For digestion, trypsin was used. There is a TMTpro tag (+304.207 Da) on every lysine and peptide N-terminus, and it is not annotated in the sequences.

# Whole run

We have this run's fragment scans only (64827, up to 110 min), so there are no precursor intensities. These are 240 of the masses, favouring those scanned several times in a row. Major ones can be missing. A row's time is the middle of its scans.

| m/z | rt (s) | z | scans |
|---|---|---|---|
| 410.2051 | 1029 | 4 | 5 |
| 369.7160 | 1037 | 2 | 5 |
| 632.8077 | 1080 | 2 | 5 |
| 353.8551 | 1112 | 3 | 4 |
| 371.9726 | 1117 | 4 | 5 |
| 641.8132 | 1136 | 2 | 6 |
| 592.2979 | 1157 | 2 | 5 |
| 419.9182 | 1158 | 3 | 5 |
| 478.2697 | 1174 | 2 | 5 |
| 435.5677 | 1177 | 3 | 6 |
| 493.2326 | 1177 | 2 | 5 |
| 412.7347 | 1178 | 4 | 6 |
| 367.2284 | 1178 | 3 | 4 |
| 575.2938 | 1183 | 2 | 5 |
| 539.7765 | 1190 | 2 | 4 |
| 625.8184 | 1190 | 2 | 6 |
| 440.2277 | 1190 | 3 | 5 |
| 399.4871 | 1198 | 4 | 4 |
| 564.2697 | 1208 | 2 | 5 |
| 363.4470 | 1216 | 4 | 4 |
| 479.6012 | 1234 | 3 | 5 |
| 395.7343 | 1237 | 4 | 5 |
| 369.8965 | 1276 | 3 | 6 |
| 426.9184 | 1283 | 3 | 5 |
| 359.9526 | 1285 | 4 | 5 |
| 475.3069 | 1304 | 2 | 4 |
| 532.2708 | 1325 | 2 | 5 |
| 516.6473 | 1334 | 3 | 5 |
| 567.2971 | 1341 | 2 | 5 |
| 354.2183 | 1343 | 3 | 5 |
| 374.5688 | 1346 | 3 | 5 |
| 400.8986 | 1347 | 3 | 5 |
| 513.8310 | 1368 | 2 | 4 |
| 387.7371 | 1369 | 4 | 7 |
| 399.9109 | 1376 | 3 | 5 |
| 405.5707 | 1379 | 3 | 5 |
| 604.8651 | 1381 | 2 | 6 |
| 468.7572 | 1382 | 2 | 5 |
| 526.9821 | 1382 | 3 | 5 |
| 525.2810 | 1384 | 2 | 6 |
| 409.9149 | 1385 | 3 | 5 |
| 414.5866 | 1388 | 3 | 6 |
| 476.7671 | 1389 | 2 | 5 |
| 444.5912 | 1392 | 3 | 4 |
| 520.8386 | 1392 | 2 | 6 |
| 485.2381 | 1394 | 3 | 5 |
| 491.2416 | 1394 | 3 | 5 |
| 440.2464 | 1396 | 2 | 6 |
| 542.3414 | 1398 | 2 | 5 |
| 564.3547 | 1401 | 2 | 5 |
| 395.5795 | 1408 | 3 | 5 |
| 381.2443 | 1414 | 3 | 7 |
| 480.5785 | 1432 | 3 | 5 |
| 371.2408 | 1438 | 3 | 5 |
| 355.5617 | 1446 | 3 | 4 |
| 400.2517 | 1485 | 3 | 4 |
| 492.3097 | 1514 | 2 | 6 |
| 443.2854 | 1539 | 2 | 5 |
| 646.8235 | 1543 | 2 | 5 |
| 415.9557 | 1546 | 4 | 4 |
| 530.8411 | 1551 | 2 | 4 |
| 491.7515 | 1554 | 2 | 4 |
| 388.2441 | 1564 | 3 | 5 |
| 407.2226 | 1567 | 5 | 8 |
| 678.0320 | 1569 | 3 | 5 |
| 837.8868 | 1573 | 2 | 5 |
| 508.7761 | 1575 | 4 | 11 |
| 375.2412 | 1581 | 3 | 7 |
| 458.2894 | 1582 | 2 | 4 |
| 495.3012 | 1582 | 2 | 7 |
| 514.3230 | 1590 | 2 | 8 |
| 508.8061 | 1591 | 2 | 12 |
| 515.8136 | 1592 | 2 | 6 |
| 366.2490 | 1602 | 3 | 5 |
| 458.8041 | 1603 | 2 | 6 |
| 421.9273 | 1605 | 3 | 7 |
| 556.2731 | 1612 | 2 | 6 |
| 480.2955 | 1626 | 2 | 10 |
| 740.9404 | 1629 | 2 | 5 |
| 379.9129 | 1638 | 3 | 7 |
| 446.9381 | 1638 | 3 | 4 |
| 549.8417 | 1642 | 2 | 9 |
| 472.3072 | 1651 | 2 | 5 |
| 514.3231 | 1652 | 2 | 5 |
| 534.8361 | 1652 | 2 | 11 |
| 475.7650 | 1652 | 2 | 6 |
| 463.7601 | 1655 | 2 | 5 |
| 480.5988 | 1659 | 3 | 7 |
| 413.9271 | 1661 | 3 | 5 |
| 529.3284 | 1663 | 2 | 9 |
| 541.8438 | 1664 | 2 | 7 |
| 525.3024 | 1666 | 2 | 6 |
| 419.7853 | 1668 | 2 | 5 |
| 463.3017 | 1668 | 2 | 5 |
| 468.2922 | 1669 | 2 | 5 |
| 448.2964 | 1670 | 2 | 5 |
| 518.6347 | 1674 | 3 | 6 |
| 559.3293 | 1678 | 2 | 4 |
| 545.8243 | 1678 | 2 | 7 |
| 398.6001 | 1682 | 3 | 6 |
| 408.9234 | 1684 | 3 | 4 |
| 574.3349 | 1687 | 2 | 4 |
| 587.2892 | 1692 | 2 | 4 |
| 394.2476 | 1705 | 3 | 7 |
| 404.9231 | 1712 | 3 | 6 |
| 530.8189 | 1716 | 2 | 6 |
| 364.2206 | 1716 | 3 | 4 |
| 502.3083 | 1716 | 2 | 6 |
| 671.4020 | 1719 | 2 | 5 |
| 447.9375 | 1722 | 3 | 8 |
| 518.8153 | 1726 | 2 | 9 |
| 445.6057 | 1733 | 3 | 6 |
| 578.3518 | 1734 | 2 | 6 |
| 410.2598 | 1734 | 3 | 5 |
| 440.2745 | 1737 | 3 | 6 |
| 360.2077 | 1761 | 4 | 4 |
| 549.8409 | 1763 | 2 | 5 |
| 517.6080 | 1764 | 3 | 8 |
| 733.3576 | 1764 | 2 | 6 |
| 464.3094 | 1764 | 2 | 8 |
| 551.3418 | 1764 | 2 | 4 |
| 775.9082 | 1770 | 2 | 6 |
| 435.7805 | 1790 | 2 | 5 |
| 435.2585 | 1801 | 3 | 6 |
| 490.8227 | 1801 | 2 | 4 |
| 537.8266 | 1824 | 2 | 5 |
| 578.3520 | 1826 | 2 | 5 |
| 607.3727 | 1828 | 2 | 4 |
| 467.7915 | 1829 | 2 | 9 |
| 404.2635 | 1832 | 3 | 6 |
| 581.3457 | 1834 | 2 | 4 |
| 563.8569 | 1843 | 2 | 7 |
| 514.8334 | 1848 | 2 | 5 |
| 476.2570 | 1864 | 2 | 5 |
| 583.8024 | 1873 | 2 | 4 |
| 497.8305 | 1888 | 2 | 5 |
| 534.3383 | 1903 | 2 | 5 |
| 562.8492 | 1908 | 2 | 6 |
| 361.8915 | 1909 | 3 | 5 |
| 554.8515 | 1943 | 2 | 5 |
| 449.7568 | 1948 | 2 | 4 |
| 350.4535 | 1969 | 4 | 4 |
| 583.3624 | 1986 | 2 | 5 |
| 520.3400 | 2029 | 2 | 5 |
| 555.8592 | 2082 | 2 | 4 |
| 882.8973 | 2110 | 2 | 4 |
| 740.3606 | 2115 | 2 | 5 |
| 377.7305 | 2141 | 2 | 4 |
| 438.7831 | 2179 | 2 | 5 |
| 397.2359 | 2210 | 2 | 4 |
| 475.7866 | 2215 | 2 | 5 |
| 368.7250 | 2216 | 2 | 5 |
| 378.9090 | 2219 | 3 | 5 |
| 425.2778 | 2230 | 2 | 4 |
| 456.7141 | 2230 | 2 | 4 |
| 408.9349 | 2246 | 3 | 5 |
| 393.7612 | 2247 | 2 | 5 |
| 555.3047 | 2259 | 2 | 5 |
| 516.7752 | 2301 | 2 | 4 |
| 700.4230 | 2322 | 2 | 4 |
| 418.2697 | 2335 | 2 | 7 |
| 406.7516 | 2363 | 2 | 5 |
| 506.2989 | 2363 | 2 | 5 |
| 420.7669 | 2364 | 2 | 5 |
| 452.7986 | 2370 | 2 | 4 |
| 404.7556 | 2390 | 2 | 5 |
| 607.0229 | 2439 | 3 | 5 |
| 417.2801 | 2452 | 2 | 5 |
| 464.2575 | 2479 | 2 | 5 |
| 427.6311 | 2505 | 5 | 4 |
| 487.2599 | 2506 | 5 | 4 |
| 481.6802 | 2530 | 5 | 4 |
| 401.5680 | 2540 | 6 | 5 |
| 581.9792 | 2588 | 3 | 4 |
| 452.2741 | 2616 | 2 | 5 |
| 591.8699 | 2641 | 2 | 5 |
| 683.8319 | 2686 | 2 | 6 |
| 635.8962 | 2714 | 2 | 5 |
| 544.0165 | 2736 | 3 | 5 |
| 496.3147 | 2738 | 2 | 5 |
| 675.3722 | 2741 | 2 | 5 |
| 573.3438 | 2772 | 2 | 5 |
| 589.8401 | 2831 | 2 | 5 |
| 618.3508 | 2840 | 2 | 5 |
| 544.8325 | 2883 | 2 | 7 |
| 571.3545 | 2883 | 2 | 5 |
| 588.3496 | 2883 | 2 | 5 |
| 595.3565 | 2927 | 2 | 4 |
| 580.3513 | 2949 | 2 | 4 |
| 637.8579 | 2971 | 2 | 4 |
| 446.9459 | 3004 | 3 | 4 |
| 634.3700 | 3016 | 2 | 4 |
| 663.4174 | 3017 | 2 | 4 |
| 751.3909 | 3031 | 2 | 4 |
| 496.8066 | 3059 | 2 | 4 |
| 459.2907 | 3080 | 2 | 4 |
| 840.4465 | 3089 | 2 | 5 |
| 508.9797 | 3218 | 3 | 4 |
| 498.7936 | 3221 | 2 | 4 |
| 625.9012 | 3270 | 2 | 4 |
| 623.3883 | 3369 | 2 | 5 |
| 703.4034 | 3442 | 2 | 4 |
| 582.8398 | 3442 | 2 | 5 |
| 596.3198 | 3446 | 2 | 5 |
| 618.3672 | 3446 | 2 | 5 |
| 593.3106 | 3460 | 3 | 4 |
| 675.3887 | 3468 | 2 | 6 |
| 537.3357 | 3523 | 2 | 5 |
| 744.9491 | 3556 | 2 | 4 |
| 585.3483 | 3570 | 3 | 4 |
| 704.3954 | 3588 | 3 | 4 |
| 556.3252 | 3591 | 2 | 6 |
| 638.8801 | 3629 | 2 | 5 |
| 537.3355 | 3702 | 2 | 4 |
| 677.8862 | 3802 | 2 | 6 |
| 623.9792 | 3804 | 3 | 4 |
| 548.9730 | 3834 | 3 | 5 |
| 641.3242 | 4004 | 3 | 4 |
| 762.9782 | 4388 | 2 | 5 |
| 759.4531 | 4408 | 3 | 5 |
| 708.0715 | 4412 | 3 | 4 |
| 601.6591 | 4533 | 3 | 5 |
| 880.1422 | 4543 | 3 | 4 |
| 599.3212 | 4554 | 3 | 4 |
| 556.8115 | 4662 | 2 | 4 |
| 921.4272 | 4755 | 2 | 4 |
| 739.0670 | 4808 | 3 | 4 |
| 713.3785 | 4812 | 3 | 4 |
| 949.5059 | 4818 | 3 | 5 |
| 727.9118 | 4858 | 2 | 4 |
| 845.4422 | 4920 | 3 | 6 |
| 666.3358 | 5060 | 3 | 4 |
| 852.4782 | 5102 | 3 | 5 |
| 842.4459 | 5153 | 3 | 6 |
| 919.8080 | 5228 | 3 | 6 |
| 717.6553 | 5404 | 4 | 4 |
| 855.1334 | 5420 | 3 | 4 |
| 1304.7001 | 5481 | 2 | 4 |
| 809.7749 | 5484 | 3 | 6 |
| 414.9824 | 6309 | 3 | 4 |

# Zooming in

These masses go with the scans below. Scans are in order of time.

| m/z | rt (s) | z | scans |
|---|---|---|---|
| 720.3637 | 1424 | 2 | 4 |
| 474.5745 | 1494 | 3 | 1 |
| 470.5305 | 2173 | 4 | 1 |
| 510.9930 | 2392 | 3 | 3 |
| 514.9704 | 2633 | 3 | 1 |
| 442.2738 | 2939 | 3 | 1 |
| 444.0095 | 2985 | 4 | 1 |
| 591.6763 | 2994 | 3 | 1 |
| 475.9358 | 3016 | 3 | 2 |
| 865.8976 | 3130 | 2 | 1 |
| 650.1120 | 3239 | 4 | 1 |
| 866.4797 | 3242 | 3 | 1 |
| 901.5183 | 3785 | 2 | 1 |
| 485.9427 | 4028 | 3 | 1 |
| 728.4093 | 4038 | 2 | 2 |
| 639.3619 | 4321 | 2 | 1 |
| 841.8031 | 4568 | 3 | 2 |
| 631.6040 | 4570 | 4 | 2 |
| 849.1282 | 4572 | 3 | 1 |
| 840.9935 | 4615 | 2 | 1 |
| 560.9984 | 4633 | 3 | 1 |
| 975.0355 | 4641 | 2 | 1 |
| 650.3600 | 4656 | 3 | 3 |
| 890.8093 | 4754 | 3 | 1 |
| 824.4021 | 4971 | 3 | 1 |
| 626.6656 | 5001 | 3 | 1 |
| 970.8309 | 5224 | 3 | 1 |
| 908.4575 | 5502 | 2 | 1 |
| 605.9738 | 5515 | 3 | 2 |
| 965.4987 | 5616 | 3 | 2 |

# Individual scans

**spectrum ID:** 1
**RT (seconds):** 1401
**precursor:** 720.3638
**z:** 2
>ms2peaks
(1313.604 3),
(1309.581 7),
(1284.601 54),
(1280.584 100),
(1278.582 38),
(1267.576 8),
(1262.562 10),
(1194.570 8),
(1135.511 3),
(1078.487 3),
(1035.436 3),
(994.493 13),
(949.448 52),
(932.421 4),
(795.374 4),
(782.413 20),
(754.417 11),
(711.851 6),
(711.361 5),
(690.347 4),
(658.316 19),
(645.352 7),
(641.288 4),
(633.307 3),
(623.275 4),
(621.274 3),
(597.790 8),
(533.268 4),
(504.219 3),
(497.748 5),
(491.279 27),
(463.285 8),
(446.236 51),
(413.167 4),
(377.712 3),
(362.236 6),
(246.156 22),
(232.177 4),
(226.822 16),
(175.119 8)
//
Marked peaks: y(1)+ at 175.12, y(2)+ at 246.16, y(4)+ at 446.24, y(6)+ at 658.32, y(7)+ at 795.37, y(9)+ at 949.45, y(10)+ at 1078.49, b(1)+ at 362.24, b(2)+ at 491.28, b(4)+ at 645.35, b(5)+ at 782.41, b(7)+ at 994.49, b(7)++ at 497.75, b(8)++ at 533.27, b(9)+ at 1194.57, b(9)++ at 597.79, b(10)++ at 633.31, y(6)-NH3+ at 641.29, y(9)-NH3+ at 932.42, a(2)+ at 463.29, a(5)+ at 754.42, p-H2O++ at 711.36, p-NH3++ at 711.85, PDAE internal at 413.17, PGHPD internal at 504.22
Top hit: GEPGHPDAEAR, confident

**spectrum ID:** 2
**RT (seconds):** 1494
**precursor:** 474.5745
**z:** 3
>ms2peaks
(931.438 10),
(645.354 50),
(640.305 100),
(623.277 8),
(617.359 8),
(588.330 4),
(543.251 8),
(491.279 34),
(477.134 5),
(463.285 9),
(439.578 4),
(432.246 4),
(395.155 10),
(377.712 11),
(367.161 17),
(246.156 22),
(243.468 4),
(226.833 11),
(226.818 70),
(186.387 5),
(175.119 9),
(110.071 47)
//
Relative to scan 1, this peptide measures about 18.01 Da lighter. Recurring here: scan 1's b(2)+, b(4)+, y(1)+ and y(2)+. Shifted by that mass: scan 1's y(6)+ to 640.31, y(9)+ to 931.44.
Marked peaks: y(1)+ at 175.12, y(2)+ at 246.16, y(5)+ at 543.25, y(6)+ at 640.31, y(9)+ at 931.44, b(2)+ at 491.28, b(3)+ at 588.33, b(4)+ at 645.35, y(6)-NH3+ at 623.28, a(2)+ at 463.29, a(4)+ at 617.36, PD(-h2o)AE internal at 395.16, immonium H at 110.07
Top hit: GEPGHPD(-h2o)AEAR, likely; GEPGHPDAE(-h2o)AR, unlikely
The doubt is over which residue is modified.

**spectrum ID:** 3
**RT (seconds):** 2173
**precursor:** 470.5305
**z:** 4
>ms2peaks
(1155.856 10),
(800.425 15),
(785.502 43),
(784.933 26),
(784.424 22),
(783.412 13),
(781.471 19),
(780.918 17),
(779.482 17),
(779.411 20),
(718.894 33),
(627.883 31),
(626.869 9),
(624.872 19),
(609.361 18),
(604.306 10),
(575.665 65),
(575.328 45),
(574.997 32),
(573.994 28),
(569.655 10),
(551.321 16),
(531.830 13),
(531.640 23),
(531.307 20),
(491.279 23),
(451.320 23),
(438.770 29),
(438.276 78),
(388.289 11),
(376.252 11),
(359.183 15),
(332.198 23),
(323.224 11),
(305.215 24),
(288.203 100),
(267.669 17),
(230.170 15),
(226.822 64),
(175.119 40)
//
Marked peaks: y(1)+ at 175.12, y(2)+ at 288.20, y(5)+ at 604.31, y(7)+ at 800.43, b(1)+ at 376.25, b(2)+ at 491.28, b(9)+++ at 531.31, b(4)-NH3++ at 531.83, whole tag at 305.22, b(9)+++ M+1 at 531.64
Top hit: ADKRPVNSDLR, probable

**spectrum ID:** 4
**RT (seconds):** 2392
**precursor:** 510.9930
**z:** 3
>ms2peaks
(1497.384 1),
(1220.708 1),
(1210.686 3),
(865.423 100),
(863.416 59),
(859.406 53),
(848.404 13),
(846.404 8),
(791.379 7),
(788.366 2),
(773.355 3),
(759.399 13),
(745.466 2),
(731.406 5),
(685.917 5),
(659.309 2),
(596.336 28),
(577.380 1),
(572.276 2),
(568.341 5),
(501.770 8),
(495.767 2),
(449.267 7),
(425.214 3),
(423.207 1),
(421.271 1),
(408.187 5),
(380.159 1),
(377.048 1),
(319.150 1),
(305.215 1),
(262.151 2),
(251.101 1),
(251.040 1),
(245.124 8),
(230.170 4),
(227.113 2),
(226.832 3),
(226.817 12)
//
Marked peaks: no ion series assigned
Top hit: not identified

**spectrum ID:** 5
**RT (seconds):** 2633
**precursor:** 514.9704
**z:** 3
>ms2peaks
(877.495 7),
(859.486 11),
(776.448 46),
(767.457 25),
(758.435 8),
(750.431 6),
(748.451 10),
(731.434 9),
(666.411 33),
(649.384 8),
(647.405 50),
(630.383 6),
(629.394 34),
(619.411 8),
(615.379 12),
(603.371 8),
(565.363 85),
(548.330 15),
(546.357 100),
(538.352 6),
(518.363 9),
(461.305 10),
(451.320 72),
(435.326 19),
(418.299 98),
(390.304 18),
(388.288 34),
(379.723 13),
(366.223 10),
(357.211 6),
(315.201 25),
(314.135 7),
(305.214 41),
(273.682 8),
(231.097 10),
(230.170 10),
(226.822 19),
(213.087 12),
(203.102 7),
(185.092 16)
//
Marked peaks: y(1)+ at 451.32, y(2)+ at 565.36, y(3)+ at 666.41, y(4)+ at 767.46, b(1)+ at 418.30, b(2)+ at 546.36, b(3)+ at 647.41, b(4)+ at 776.45, b(5)+ at 877.50, y(3)-NH3+ at 649.38, y(4)-NH3+ at 750.43, b(3)-H2O+ at 629.39, b(3)-NH3+ at 630.38, b(4)-H2O+ at 758.44, b(5)-H2O+ at 859.49, a(1)+ at 390.30, a(2)+ at 518.36, a(3)+ at 619.41, a(4)+ at 748.45, TT-H2O internal at 185.09, TT internal at 203.10, TE-H2O internal at 213.09, TE internal at 231.10, whole tag at 305.21
Top hit: LQTETTNK, confident

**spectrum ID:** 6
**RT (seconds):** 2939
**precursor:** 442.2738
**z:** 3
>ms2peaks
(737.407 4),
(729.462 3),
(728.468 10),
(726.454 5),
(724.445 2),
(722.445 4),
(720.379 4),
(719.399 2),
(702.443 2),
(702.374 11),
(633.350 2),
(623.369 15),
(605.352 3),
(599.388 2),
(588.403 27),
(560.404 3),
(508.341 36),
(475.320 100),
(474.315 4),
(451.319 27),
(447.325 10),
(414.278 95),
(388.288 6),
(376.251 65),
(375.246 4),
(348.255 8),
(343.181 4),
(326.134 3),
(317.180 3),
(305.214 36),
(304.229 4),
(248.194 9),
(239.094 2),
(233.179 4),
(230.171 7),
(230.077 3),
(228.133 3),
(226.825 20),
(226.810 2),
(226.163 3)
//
Marked peaks: y(1)+ at 451.32, y(1)++ at 226.16, y(2)+ at 508.34, y(3)+ at 623.37, y(4)+ at 737.41, b(1)+ at 376.25, b(2)+ at 475.32, b(3)+ at 588.40, b(4)+ at 702.44, y(3)-H2O+ at 605.35, y(4)-H2O+ at 719.40, y(4)-NH3+ at 720.38, a(1)+ at 348.26, a(2)+ at 447.33, a(3)+ at 560.40, LN internal at 228.13, ND internal at 230.08, whole tag at 305.21
Top hit: AVLNDGK, confident

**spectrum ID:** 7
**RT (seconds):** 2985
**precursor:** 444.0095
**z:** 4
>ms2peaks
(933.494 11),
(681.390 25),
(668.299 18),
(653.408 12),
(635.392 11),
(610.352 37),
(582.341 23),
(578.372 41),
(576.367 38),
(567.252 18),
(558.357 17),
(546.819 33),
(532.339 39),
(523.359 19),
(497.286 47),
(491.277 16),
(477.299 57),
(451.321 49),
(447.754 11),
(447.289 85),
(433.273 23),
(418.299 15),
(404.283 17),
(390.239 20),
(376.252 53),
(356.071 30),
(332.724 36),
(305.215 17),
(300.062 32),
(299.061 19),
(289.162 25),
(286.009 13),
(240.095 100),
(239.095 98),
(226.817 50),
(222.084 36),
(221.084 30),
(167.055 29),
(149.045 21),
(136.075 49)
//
Marked peaks: y(3)++ at 332.72, y(4)++ at 390.24, y(5)++ at 447.75, y(6)++ at 497.29, y(7)++ at 546.82, y(8)++ at 582.34, b(1)+ at 376.25, b(2)+ at 447.29, b(3)+ at 610.35, b(4)+ at 681.39, immonium Y at 136.08, whole tag at 305.22
Top hit: AAYAVVDDGKR, confident

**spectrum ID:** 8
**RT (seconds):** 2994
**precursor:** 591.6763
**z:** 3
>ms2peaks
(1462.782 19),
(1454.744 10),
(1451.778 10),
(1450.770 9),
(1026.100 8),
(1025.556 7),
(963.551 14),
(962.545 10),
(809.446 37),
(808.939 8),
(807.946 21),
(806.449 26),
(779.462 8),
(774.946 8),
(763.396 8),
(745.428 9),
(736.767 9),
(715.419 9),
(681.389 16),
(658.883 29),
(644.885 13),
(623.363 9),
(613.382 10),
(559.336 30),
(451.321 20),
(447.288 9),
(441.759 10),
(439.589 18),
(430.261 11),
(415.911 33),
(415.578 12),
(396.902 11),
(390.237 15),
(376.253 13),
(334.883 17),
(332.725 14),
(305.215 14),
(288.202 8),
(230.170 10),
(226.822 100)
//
Same neutral mass as scan 7, in a different charge state and at about the same time. The peaks in common include that scan's b(1)+, b(2)+, b(4)+, y(3)++ and y(4)++.
Marked peaks: y(3)++ at 332.73, y(4)+ at 779.46, y(4)++ at 390.24, b(1)+ at 376.25, b(2)+ at 447.29, b(4)+ at 681.39, whole tag at 305.22
Top hit: AAYAVVDDGKR, probable

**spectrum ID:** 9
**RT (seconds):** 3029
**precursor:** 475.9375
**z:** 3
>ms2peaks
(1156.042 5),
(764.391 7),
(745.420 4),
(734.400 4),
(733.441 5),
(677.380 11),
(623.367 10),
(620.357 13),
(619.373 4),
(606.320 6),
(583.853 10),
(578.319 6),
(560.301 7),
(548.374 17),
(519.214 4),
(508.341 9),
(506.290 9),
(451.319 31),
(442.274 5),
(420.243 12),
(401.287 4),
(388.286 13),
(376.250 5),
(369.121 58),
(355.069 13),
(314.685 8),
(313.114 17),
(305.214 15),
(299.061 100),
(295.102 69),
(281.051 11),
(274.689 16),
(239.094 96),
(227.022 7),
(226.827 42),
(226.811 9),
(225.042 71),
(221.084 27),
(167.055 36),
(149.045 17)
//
Marked peaks: y(1)+ at 451.32, y(2)+ at 548.37, y(2)++ at 274.69, b(1)+ at 420.24, b(2)+ at 606.32, b(4)+ at 764.39, a(2)+ at 578.32, whole tag at 305.21
Top hit: DWTGNPK, probable

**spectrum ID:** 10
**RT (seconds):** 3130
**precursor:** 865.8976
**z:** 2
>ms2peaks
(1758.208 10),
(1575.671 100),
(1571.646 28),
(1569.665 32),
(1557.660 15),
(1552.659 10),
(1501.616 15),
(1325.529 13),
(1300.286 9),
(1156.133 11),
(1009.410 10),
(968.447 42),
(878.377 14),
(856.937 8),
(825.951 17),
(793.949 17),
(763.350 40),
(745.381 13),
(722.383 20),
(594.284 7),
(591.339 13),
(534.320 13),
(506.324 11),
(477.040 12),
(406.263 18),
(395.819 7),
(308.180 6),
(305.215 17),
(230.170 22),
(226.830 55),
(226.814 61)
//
Marked peaks: no ion series assigned
Top hit: none found

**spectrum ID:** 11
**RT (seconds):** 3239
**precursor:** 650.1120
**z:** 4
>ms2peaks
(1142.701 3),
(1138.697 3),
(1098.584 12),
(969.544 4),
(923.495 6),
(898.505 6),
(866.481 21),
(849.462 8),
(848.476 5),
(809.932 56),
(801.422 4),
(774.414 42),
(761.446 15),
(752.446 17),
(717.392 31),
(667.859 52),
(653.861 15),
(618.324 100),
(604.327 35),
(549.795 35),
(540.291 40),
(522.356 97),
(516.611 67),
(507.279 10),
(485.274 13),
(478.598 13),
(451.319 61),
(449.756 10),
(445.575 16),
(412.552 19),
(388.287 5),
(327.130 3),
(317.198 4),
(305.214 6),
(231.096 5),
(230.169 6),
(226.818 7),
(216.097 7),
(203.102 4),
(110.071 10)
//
Marked peaks: y(1)+ at 451.32, y(2)+ at 522.36, y(4)+ at 752.45, y(5)+ at 866.48, b(4)+ at 761.45, b(5)+ at 898.51, b(5)++ at 449.76, b(6)+ at 969.54, b(6)++ at 485.27, b(7)+ at 1098.58, b(7)++ at 549.80, b(8)++ at 618.32, b(8)+++ at 412.55, b(9)++ at 667.86, b(9)+++ at 445.58, b(10)++ at 717.39, b(10)+++ at 478.60, b(11)++ at 774.41, b(11)+++ at 516.61, b(12)++ at 809.93, b(12)+++ at 540.29, b(14)++ at 923.50, y(3)-H2O++ at 317.20, y(5)-H2O+ at 848.48, y(5)-NH3+ at 849.46, b(12)-NH3++ at 801.42, TE-CO internal at 203.10, NT internal at 216.10, TE internal at 231.10, immonium H at 110.07, whole tag at 305.21
Top hit: QVTQHAEHVVNALNTEAK, confident

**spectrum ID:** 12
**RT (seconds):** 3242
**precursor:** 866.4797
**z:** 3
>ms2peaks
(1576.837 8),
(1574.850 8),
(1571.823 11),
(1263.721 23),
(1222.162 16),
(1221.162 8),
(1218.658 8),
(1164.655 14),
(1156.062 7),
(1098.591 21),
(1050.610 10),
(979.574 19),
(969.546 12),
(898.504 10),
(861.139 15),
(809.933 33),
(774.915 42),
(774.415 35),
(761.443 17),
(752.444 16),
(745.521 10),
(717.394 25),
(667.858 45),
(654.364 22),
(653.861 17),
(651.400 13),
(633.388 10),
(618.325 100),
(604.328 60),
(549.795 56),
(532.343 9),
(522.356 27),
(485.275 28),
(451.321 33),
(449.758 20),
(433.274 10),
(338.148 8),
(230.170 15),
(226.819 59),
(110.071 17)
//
The same neutral mass as scan 11, in a different charge state and at about the same time. Shared peaks include scan 11's b(8)++, b(9)++, b(10)++, b(11)++, b(12)++, y(1)+, y(2)+ and y(4)+.
Marked peaks: y(1)+ at 451.32, y(2)+ at 522.36, y(3)+ at 651.40, y(4)+ at 752.44, y(6)+ at 979.57, y(7)+ at 1050.61, y(8)+ at 1164.66, y(9)+ at 1263.72, b(1)+ at 433.27, b(2)+ at 532.34, b(3)+ at 633.39, b(4)+ at 761.44, b(5)+ at 898.50, b(5)++ at 449.76, b(6)+ at 969.55, b(6)++ at 485.28, b(7)+ at 1098.59, b(7)++ at 549.80, b(8)++ at 618.33, b(9)++ at 667.86, b(10)++ at 717.39, b(11)++ at 774.42, b(12)++ at 809.93, HAE internal at 338.15, immonium H at 110.07, b(11)++ M+1 at 774.92
Top hit: QVTQHAEHVVNALNTEAK, confident

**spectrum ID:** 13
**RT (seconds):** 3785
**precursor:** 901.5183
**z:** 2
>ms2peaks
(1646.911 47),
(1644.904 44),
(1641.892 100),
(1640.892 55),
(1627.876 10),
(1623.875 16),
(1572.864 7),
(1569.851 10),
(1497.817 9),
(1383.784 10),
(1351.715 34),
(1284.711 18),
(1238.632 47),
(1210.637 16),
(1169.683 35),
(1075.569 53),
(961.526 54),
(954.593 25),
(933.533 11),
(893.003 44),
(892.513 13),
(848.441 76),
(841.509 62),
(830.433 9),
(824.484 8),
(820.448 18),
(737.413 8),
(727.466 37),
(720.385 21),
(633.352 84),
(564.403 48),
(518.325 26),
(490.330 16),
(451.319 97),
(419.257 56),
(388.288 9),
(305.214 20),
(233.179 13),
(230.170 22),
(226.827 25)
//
Marked peaks: y(1)+ at 451.32, y(2)+ at 564.40, y(3)+ at 727.47, y(4)+ at 841.51, y(5)+ at 954.59, y(7)+ at 1169.68, y(8)+ at 1284.71, y(9)+ at 1383.78, b(1)+ at 419.26, b(2)+ at 518.33, b(3)+ at 633.35, b(4)+ at 720.39, b(5)+ at 848.44, b(6)+ at 961.53, b(7)+ at 1075.57, b(8)+ at 1238.63, b(9)+ at 1351.72, y(4)-NH3+ at 824.48, b(5)-H2O+ at 830.43, a(2)+ at 490.33, a(5)+ at 820.45, a(6)+ at 933.53, a(8)+ at 1210.64, p-H2O++ at 892.51, p-NH3++ at 893.00, whole tag at 305.21
Top hit: NVDSQINYLK, confident

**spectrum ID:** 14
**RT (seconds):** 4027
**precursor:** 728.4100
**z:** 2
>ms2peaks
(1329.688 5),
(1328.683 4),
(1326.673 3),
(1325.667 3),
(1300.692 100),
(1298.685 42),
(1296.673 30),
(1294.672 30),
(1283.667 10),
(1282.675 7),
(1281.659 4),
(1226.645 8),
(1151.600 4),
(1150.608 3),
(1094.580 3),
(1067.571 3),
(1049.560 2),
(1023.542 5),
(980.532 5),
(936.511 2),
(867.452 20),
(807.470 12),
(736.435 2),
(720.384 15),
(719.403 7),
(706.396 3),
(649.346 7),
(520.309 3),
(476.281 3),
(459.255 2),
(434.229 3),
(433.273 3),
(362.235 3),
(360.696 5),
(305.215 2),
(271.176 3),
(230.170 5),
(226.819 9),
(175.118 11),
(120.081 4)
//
Marked peaks: y(1)+ at 175.12, y(4)+ at 476.28, y(6)+ at 736.44, y(7)+ at 807.47, y(8)+ at 936.51, y(9)+ at 1023.54, y(10)+ at 1094.58, b(1)+ at 362.24, b(2)+ at 433.27, b(3)+ at 520.31, b(4)+ at 649.35, b(5)+ at 720.38, b(6)+ at 867.45, b(7)+ at 980.53, b(8)+ at 1067.57, y(2)-NH3+ at 271.18, y(4)-NH3+ at 459.26, b(8)-H2O+ at 1049.56, b(9)-H2O+ at 1150.61, p-H2O++ at 719.40, immonium F at 120.08, whole tag at 305.22
Top hit: GASEAFISTLR, confident

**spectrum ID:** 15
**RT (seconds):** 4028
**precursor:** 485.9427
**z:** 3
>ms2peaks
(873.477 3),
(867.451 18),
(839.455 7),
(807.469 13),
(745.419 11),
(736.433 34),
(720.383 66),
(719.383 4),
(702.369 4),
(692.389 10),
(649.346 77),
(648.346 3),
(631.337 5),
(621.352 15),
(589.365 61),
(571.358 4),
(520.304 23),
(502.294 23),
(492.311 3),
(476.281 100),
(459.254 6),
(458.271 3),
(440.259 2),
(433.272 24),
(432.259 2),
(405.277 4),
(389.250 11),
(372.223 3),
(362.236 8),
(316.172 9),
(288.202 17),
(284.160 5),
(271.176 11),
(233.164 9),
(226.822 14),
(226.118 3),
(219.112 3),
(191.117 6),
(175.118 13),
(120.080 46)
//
The same neutral mass as scan 14, at another charge and at about the same time. Recurring here: scan 14's b(3)+, b(4)+, b(5)+, b(6)+, y(1)+, y(4)+, y(6)+ and y(7)+.
Marked peaks: y(1)+ at 175.12, y(2)+ at 288.20, y(3)+ at 389.25, y(4)+ at 476.28, y(5)+ at 589.37, y(6)+ at 736.43, y(7)+ at 807.47, b(1)+ at 362.24, b(2)+ at 433.27, b(3)+ at 520.30, b(4)+ at 649.35, b(5)+ at 720.38, b(6)+ at 867.45, y(2)-NH3+ at 271.18, y(3)-NH3+ at 372.22, y(4)-H2O+ at 458.27, y(4)-NH3+ at 459.25, y(5)-H2O+ at 571.36, b(3)-H2O+ at 502.29, b(4)-H2O+ at 631.34, b(5)-H2O+ at 702.37, a(2)+ at 405.28, a(3)+ at 492.31, a(4)+ at 621.35, a(5)+ at 692.39, a(6)+ at 839.46, AF-CO internal at 191.12, AF internal at 219.11, immonium F at 120.08
Top hit: GASEAFISTLR, confident

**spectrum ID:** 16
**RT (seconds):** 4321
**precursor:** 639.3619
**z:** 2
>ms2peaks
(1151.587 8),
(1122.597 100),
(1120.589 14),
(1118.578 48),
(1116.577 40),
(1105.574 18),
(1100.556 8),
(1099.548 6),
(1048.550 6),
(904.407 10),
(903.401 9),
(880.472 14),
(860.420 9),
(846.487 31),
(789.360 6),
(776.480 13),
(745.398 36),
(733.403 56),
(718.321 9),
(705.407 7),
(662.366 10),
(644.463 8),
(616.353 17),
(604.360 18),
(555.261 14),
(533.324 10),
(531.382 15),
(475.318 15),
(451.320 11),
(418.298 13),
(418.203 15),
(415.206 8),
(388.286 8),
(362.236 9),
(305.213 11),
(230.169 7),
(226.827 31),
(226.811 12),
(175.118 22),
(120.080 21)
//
Marked peaks: y(1)+ at 175.12, y(5)+ at 616.35, y(6)+ at 745.40, y(7)+ at 860.42, b(1)+ at 418.30, b(2)+ at 533.32, b(3)+ at 662.37, b(4)+ at 733.40, b(5)+ at 846.49, y(3)-NH3+ at 415.21, a(4)+ at 705.41, whole tag at 305.21
Top hit: LDEALWAR, probable
Likely co-fragmented peptide: GLEEFMNAYHAGDR, 3+, precursor 638.64. Ions: y(4)+ at 418.20, b(2)+ at 475.32, y(5)+ at 555.26, b(3)+ at 604.36, y(6)+ at 718.32, y(7)+ at 789.36, b(5)+ at 880.47, y(8)+ at 903.40

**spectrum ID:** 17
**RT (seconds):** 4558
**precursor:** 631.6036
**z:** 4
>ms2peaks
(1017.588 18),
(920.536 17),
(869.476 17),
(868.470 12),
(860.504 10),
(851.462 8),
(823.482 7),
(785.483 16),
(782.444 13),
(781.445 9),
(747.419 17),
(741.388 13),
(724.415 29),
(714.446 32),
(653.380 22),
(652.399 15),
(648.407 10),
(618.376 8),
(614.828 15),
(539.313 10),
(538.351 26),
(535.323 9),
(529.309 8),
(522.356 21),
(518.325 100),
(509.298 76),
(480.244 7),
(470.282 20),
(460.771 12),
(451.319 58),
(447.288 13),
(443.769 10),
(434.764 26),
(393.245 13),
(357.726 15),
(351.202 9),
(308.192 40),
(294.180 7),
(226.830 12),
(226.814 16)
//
Marked peaks: y(1)+ at 451.32, y(2)+ at 538.35, y(3)+ at 653.38, y(4)+ at 724.42, y(5)+ at 823.48, y(6)+ at 920.54, y(6)++ at 460.77, y(7)+ at 1017.59, y(7)++ at 509.30, b(2)+ at 447.29, b(3)+ at 518.33, b(5)+ at 714.45, b(6)+ at 785.48, PPV internal at 294.18, PPVAD internal at 480.24
Top hit: AAAPVATASSDIFPPVADSK, confident

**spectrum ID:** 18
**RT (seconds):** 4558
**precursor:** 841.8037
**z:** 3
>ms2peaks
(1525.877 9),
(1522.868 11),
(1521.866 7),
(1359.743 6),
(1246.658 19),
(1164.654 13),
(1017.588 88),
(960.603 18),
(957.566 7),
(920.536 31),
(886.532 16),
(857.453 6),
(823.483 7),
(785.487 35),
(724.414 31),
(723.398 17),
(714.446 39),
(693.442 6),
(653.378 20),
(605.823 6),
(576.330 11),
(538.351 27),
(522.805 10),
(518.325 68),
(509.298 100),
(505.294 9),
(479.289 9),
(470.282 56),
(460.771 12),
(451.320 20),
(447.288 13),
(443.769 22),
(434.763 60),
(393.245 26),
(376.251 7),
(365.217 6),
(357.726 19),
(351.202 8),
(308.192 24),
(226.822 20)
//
The same neutral mass as scan 17, at another charge and at about the same time. Shared peaks include scan 17's y(2)+, y(3)+, y(4)+, y(5)+, y(6)+, y(6)++, y(7)+ and y(7)++.
Marked peaks: y(1)+ at 451.32, y(2)+ at 538.35, y(3)+ at 653.38, y(4)+ at 724.41, y(5)+ at 823.48, y(6)+ at 920.54, y(6)++ at 460.77, y(7)+ at 1017.59, y(7)++ at 509.30, y(8)+ at 1164.65, b(1)+ at 376.25, b(2)+ at 447.29, b(3)+ at 518.33, b(5)+ at 714.45, b(6)+ at 785.49, b(7)+ at 886.53, b(8)+ at 957.57, b(11)+ at 1246.66, b(12)+ at 1359.74, PPVA internal at 365.22
Top hit: AAAPVATASSDIFPPVADSK, confident

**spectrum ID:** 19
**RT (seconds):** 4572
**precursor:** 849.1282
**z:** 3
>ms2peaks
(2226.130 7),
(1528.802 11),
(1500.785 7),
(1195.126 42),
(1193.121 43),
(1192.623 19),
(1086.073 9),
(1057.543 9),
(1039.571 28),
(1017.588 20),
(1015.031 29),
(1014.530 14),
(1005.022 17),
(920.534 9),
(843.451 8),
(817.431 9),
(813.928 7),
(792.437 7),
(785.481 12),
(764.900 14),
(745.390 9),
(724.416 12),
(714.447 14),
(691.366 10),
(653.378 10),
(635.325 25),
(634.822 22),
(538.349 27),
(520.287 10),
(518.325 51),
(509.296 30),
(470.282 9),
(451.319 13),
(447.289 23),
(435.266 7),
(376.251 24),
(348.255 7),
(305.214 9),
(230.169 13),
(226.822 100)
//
Compared with scan 18, the neutral mass is about 21.97 Da heavier. Recurring here: that scan's b(6)+, y(1)+, y(2)+, y(3)+, y(4)+, y(6)+, y(7)+ and y(7)++.
Marked peaks: y(1)+ at 451.32, y(2)+ at 538.35, y(3)+ at 653.38, y(4)+ at 724.42, y(6)+ at 920.53, y(7)+ at 1017.59, y(7)++ at 509.30, y(17)++ at 1014.53, b(1)+ at 376.25, b(2)+ at 447.29, b(3)+ at 518.33, b(5)+ at 714.45, b(6)+ at 785.48, b(13)+ at 1528.80, a(1)+ at 348.26, p-NH3+++ at 843.45, whole tag at 305.21, y(17)++ M+1 at 1015.03
Top hit: AAAPVATASSDIFPPVADSK plus a sodium ion in place of a proton (+21.982 Da), site not determined, probable

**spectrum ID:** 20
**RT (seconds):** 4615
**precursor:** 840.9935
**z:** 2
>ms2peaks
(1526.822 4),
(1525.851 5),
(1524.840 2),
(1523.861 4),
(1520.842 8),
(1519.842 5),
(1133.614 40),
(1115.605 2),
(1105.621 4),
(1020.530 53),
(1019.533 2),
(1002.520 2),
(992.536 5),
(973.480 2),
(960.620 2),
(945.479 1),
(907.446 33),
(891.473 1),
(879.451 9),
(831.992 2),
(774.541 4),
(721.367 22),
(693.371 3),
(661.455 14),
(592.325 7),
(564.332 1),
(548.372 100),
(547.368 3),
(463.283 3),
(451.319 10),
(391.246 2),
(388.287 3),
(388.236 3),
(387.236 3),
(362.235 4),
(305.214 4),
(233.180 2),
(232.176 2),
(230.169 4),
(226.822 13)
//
Marked peaks: y(1)+ at 451.32, y(2)+ at 548.37, y(3)+ at 661.46, y(4)+ at 774.54, y(5)+ at 960.62, b(1)+ at 362.24, b(2)+ at 463.28, b(3)+ at 592.33, b(4)+ at 721.37, b(5)+ at 907.45, b(6)+ at 1020.53, b(7)+ at 1133.61, b(6)-H2O+ at 1002.52, b(7)-H2O+ at 1115.61, a(3)+ at 564.33, a(4)+ at 693.37, a(5)+ at 879.45, a(6)+ at 992.54, a(7)+ at 1105.62, p-H2O++ at 831.99, whole tag at 305.21
Top hit: GTEEWLIPK, confident

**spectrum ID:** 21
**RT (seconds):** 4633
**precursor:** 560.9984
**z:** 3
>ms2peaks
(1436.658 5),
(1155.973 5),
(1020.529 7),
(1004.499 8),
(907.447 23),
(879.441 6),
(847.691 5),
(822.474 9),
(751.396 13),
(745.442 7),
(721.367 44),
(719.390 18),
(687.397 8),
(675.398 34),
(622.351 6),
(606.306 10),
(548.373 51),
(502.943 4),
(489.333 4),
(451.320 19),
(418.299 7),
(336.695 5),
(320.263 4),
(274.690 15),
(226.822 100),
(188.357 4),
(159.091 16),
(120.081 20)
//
The same neutral mass as scan 20, in a different charge state and at about the same time. Recurring here: scan 20's b(4)+, b(5)+, b(6)+, y(1)+ and y(2)+.
Marked peaks: y(1)+ at 451.32, y(2)+ at 548.37, y(2)++ at 274.69, b(4)+ at 721.37, b(5)+ at 907.45, b(6)+ at 1020.53, immonium W at 159.09
Top hit: GTEEWLIPK, confident

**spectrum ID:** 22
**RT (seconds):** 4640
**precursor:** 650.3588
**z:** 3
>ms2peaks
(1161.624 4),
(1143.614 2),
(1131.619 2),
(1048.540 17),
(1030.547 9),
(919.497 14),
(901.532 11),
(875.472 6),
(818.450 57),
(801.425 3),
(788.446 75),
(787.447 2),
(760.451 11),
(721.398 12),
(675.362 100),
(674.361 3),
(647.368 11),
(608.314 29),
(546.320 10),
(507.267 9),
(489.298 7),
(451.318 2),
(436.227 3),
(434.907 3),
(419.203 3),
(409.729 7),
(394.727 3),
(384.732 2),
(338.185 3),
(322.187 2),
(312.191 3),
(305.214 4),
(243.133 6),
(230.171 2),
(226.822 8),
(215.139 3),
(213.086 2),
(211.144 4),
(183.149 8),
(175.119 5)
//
Marked peaks: y(1)+ at 175.12, y(2)+ at 322.19, y(3)+ at 436.23, y(4)+ at 507.27, y(5)+ at 608.31, y(6)+ at 721.40, y(7)+ at 818.45, y(7)++ at 409.73, y(8)+ at 919.50, y(9)+ at 1048.54, y(10)+ at 1161.62, b(2)+ at 489.30, b(3)+ at 546.32, b(4)+ at 675.36, b(5)+ at 788.45, b(6)+ at 901.53, b(8)+ at 1131.62, y(3)-NH3+ at 419.20, y(7)-NH3+ at 801.43, y(10)-H2O+ at 1143.61, a(4)+ at 647.37, a(5)+ at 760.45, PI-CO internal at 183.15, PI internal at 211.14, IT internal at 215.14, EI internal at 243.13, TPI internal at 312.19, whole tag at 305.21
Top hit: PSGEIIETPITANFR, confident

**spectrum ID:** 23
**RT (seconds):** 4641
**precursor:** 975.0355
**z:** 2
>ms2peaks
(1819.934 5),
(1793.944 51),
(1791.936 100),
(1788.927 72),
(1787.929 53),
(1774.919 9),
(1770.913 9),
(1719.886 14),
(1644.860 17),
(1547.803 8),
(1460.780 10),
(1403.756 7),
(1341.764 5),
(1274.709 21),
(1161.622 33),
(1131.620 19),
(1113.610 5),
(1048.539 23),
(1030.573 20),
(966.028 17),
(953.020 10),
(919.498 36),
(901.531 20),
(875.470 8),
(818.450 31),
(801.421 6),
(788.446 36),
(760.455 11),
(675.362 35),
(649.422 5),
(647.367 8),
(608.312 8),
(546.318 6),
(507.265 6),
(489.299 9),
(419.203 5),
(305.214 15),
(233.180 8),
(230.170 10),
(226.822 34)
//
The same neutral mass as scan 22, in a different charge state and at about the same time. Recurring here: scan 22's b(6)+, b(8)+, y(4)+, y(5)+, y(7)+, y(8)+, y(9)+ and y(10)+.
Marked peaks: y(4)+ at 507.27, y(5)+ at 608.31, y(7)+ at 818.45, y(8)+ at 919.50, y(9)+ at 1048.54, y(10)+ at 1161.62, y(11)+ at 1274.71, y(12)+ at 1403.76, y(13)+ at 1460.78, y(14)+ at 1547.80, b(2)+ at 489.30, b(3)+ at 546.32, b(4)+ at 675.36, b(5)+ at 788.45, b(6)+ at 901.53, b(7)+ at 1030.57, b(8)+ at 1131.62, b(10)+ at 1341.76, y(3)-NH3+ at 419.20, y(7)-NH3+ at 801.42, b(8)-H2O+ at 1113.61, a(4)+ at 647.37, a(5)+ at 760.46, p-H2O++ at 966.03, whole tag at 305.21
Top hit: PSGEIIETPITANFR, confident

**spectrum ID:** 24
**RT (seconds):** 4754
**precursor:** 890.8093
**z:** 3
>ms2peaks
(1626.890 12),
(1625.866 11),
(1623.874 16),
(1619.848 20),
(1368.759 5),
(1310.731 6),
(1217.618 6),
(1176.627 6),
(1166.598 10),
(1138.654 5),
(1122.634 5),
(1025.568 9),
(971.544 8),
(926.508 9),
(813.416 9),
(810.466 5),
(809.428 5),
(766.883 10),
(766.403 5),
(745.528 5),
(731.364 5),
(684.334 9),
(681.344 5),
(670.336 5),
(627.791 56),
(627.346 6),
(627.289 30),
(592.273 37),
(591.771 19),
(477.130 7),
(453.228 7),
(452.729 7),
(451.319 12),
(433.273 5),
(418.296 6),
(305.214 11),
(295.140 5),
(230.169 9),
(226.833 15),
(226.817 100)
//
Marked peaks: y(6)+ at 627.35, y(8)+ at 813.42, y(9)+ at 926.51, y(10)+ at 1025.57, y(11)+ at 1138.65, y(13)+ at 1310.73, b(1)+ at 433.27, b(4)+ at 766.40, b(8)+ at 1166.60, b(11)++ at 731.36, b(12)++ at 766.88, whole tag at 305.21
Top hit: QGFELDATHGTAIVLGEAGINPR, probable

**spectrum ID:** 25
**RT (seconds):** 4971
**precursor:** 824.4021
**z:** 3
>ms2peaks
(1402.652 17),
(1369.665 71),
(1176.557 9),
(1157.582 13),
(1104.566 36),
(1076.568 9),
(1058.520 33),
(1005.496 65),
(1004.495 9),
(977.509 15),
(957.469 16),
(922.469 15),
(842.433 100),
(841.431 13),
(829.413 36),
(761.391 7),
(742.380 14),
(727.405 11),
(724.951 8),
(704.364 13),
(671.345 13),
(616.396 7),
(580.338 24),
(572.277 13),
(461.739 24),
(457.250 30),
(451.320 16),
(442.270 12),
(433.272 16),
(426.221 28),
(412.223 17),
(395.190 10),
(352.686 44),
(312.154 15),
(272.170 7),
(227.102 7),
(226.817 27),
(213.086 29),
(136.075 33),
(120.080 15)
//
Marked peaks: y(6)+ at 761.39, y(10)+ at 1176.56, y(12)+ at 1402.65, b(1)+ at 442.27, b(3)+ at 704.36, b(3)++ at 352.69, b(4)++ at 426.22, b(5)+ at 922.47, b(5)++ at 461.74, immonium F at 120.08
Top hit: HFDFAFPEAENTWATVER, probable
Likely co-fragmented peptide: QFFDYVPDVTQSAVDNAPR, 3+, precursor 825.08. Ions: y(2)+ at 272.17, y(4)+ at 457.25, y(5)+ at 572.28, b(2)+ at 580.34, y(6)+ at 671.35, b(3)+ at 727.41, y(7)+ at 742.38, y(8)+ at 829.41, b(4)+ at 842.43, y(9)+ at 957.47, b(5)+ at 1005.50, y(10)+ at 1058.52, b(6)+ at 1104.57, y(11)+ at 1157.58, y(13)+ at 1369.67

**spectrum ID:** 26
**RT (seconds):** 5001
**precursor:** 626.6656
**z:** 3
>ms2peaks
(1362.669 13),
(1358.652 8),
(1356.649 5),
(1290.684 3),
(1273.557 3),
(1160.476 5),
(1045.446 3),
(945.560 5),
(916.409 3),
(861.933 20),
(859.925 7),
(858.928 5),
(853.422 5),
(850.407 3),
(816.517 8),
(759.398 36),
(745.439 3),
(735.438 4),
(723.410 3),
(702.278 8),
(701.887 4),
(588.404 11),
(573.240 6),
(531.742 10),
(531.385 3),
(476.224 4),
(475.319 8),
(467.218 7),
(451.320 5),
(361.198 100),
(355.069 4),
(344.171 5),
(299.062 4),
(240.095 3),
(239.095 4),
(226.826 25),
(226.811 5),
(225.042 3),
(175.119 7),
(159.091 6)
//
Marked peaks: y(1)+ at 175.12, y(2)+ at 361.20, y(3)+ at 476.22, y(6)++ at 467.22, y(7)++ at 531.74, b(2)+ at 475.32, b(3)+ at 588.40, b(5)+ at 816.52, b(6)+ at 945.56, b(9)++ at 701.89, b(10)++ at 759.40, y(2)-NH3+ at 344.17, y(4)-H2O+ at 573.24, y(6)-NH3+ at 916.41, y(7)-NH3+ at 1045.45, y(8)-NH3+ at 1160.48, y(9)-NH3+ at 1273.56, immonium W at 159.09
Top hit: GLLLDEWRDDWR, confident

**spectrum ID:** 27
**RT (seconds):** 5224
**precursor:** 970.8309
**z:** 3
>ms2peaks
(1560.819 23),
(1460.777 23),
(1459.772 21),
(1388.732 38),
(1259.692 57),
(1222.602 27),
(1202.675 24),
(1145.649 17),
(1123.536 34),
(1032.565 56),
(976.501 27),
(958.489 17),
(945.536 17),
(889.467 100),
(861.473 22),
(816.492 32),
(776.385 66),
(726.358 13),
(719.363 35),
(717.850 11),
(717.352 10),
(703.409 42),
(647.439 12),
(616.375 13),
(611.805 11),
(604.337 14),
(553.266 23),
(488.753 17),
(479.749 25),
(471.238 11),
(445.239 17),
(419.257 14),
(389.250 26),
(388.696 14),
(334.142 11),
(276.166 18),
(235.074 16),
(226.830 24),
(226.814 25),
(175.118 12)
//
Marked peaks: y(1)+ at 175.12, y(2)+ at 276.17, y(3)+ at 389.25, y(5)+ at 616.38, y(6)+ at 703.41, y(7)+ at 816.49, y(8)+ at 945.54, y(9)+ at 1032.57, y(10)+ at 1145.65, y(11)+ at 1202.68, y(12)+ at 1259.69, y(13)+ at 1388.73, y(14)+ at 1459.77, y(15)+ at 1560.82, b(1)+ at 419.26, b(3)+ at 604.34, b(4)+ at 719.36, b(5)+ at 776.39, b(6)+ at 889.47, b(7)+ at 976.50, b(8)+ at 1123.54, b(9)+ at 1222.60, b(7)-H2O+ at 958.49, a(6)+ at 861.47, SM(ox) internal at 235.07, SM(ox)V internal at 334.14, y(14)+ M+1 at 1460.78
Top hit: NANDGISM(ox)VQTAEGGLSEISNILTR, confident

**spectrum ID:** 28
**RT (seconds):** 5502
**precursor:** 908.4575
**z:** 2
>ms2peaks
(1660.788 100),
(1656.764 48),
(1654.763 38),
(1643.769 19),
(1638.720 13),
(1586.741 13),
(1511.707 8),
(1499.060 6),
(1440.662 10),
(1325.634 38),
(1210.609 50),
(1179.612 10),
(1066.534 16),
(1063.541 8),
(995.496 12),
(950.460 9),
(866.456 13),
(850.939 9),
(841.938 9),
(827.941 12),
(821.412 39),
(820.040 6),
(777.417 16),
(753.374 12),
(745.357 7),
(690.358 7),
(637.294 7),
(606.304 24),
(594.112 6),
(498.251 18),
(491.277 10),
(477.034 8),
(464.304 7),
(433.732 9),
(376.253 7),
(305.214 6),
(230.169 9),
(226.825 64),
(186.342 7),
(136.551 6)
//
Marked peaks: y(5)+ at 637.29, y(7)+ at 821.41, y(8)+ at 950.46, y(9)+ at 1063.54, y(10)+ at 1210.61, y(11)+ at 1325.63, y(12)+ at 1440.66, b(1)+ at 376.25, b(2)+ at 491.28, b(3)+ at 606.30, b(4)+ at 753.37, b(5)+ at 866.46, b(6)+ at 995.50, b(7)+ at 1066.53, b(8)+ at 1179.61, b(11)++ at 777.42, b(12)++ at 841.94, whole tag at 305.21
Top hit: ADDFIEALFARED, confident

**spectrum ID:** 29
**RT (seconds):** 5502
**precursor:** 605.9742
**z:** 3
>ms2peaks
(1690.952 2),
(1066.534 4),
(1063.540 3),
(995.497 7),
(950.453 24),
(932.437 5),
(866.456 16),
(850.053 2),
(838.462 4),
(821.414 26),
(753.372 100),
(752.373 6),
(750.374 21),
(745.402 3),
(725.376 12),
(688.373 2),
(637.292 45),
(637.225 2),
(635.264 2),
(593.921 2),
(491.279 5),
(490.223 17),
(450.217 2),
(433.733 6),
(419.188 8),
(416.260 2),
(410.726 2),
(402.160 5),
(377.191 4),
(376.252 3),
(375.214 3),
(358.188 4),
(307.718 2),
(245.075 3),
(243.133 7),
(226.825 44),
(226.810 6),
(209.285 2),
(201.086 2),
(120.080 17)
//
Same neutral mass as scan 28, in a different charge state and at about the same time. Recurring here: scan 28's b(4)+, b(5)+, b(6)+, b(7)+, y(5)+, y(7)+, y(8)+ and y(9)+.
Marked peaks: y(3)+ at 419.19, y(4)+ at 490.22, y(5)+ at 637.29, y(6)+ at 750.37, y(7)+ at 821.41, y(8)+ at 950.45, y(9)+ at 1063.54, b(1)+ at 376.25, b(2)+ at 491.28, b(4)+ at 753.37, b(5)+ at 866.46, b(6)+ at 995.50, b(7)+ at 1066.53, y(2)-H2O+ at 245.08, y(3)-NH3+ at 402.16, y(8)-H2O+ at 932.44, a(4)+ at 725.38, a(5)+ at 838.46, EA internal at 201.09, IE internal at 243.13, FAR internal at 375.21, immonium F at 120.08
Top hit: ADDFIEALFARED, confident

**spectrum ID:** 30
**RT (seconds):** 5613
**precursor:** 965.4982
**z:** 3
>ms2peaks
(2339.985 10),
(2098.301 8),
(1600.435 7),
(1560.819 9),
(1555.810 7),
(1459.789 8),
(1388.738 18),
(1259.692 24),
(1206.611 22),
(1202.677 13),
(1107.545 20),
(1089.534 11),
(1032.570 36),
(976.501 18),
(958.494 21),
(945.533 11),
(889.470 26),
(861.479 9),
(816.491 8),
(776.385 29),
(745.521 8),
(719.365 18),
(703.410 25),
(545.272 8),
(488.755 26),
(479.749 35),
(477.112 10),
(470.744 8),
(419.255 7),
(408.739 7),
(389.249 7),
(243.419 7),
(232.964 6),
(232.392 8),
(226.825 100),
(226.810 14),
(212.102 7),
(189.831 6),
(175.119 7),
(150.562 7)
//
Against scan 27, the neutral mass is about 16.00 Da lighter. Shared peaks include that scan's y(7)+, y(8)+, y(9)+, y(11)+, y(12)+, y(13)+, y(14)+ and y(15)+. Shifted by that mass: that scan's b(8)+ to 1107.55, b(9)+ to 1206.61.
Marked peaks: y(1)+ at 175.12, y(3)+ at 389.25, y(6)+ at 703.41, y(7)+ at 816.49, y(8)+ at 945.53, y(9)+ at 1032.57, y(11)+ at 1202.68, y(12)+ at 1259.69, y(13)+ at 1388.74, y(14)+ at 1459.79, y(15)+ at 1560.82, b(1)+ at 419.26, b(4)+ at 719.37, b(5)+ at 776.39, b(6)+ at 889.47, b(7)+ at 976.50, b(8)+ at 1107.55, b(9)+ at 1206.61, b(7)-H2O+ at 958.49, b(8)-H2O+ at 1089.53, a(6)+ at 861.48
Top hit: NANDGISMVQTAEGGLSEISNILTR, confident

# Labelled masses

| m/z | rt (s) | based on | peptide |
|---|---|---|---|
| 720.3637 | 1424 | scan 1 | GEPGHPDAEAR |
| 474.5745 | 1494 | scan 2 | GEPGHPD(-h2o)AEAR (site uncertain) |
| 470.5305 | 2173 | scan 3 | ADKRPVNSDLR |
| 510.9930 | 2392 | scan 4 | no label |
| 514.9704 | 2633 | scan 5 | LQTETTNK |
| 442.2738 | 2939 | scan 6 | AVLNDGK |
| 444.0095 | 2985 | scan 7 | AAYAVVDDGKR |
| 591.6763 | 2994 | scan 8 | AAYAVVDDGKR |
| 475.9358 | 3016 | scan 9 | DWTGNPK |
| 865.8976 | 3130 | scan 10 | no label |
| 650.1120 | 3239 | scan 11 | QVTQHAEHVVNALNTEAK |
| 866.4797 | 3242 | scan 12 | QVTQHAEHVVNALNTEAK |
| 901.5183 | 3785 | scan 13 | NVDSQINYLK |
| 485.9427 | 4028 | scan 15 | GASEAFISTLR |
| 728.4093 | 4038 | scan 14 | GASEAFISTLR |
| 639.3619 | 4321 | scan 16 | LDEALWAR |
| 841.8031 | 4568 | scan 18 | AAAPVATASSDIFPPVADSK |
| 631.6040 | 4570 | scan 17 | AAAPVATASSDIFPPVADSK |
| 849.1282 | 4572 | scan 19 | AAAPVATASSDIFPPVADSK, carrying a sodium ion in place of a proton (+21.982 Da) at an undetermined site |
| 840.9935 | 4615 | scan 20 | GTEEWLIPK |
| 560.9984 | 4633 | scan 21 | GTEEWLIPK |
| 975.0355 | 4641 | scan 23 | PSGEIIETPITANFR |
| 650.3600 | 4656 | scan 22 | PSGEIIETPITANFR |
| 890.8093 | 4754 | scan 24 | QGFELDATHGTAIVLGEAGINPR |
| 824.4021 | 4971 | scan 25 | HFDFAFPEAENTWATVER |
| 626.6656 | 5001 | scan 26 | GLLLDEWRDDWR |
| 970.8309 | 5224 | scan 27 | NANDGISM(ox)VQTAEGGLSEISNILTR |
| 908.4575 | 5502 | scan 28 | ADDFIEALFARED |
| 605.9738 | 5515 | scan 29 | ADDFIEALFARED |
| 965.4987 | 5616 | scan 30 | NANDGISMVQTAEGGLSEISNILTR |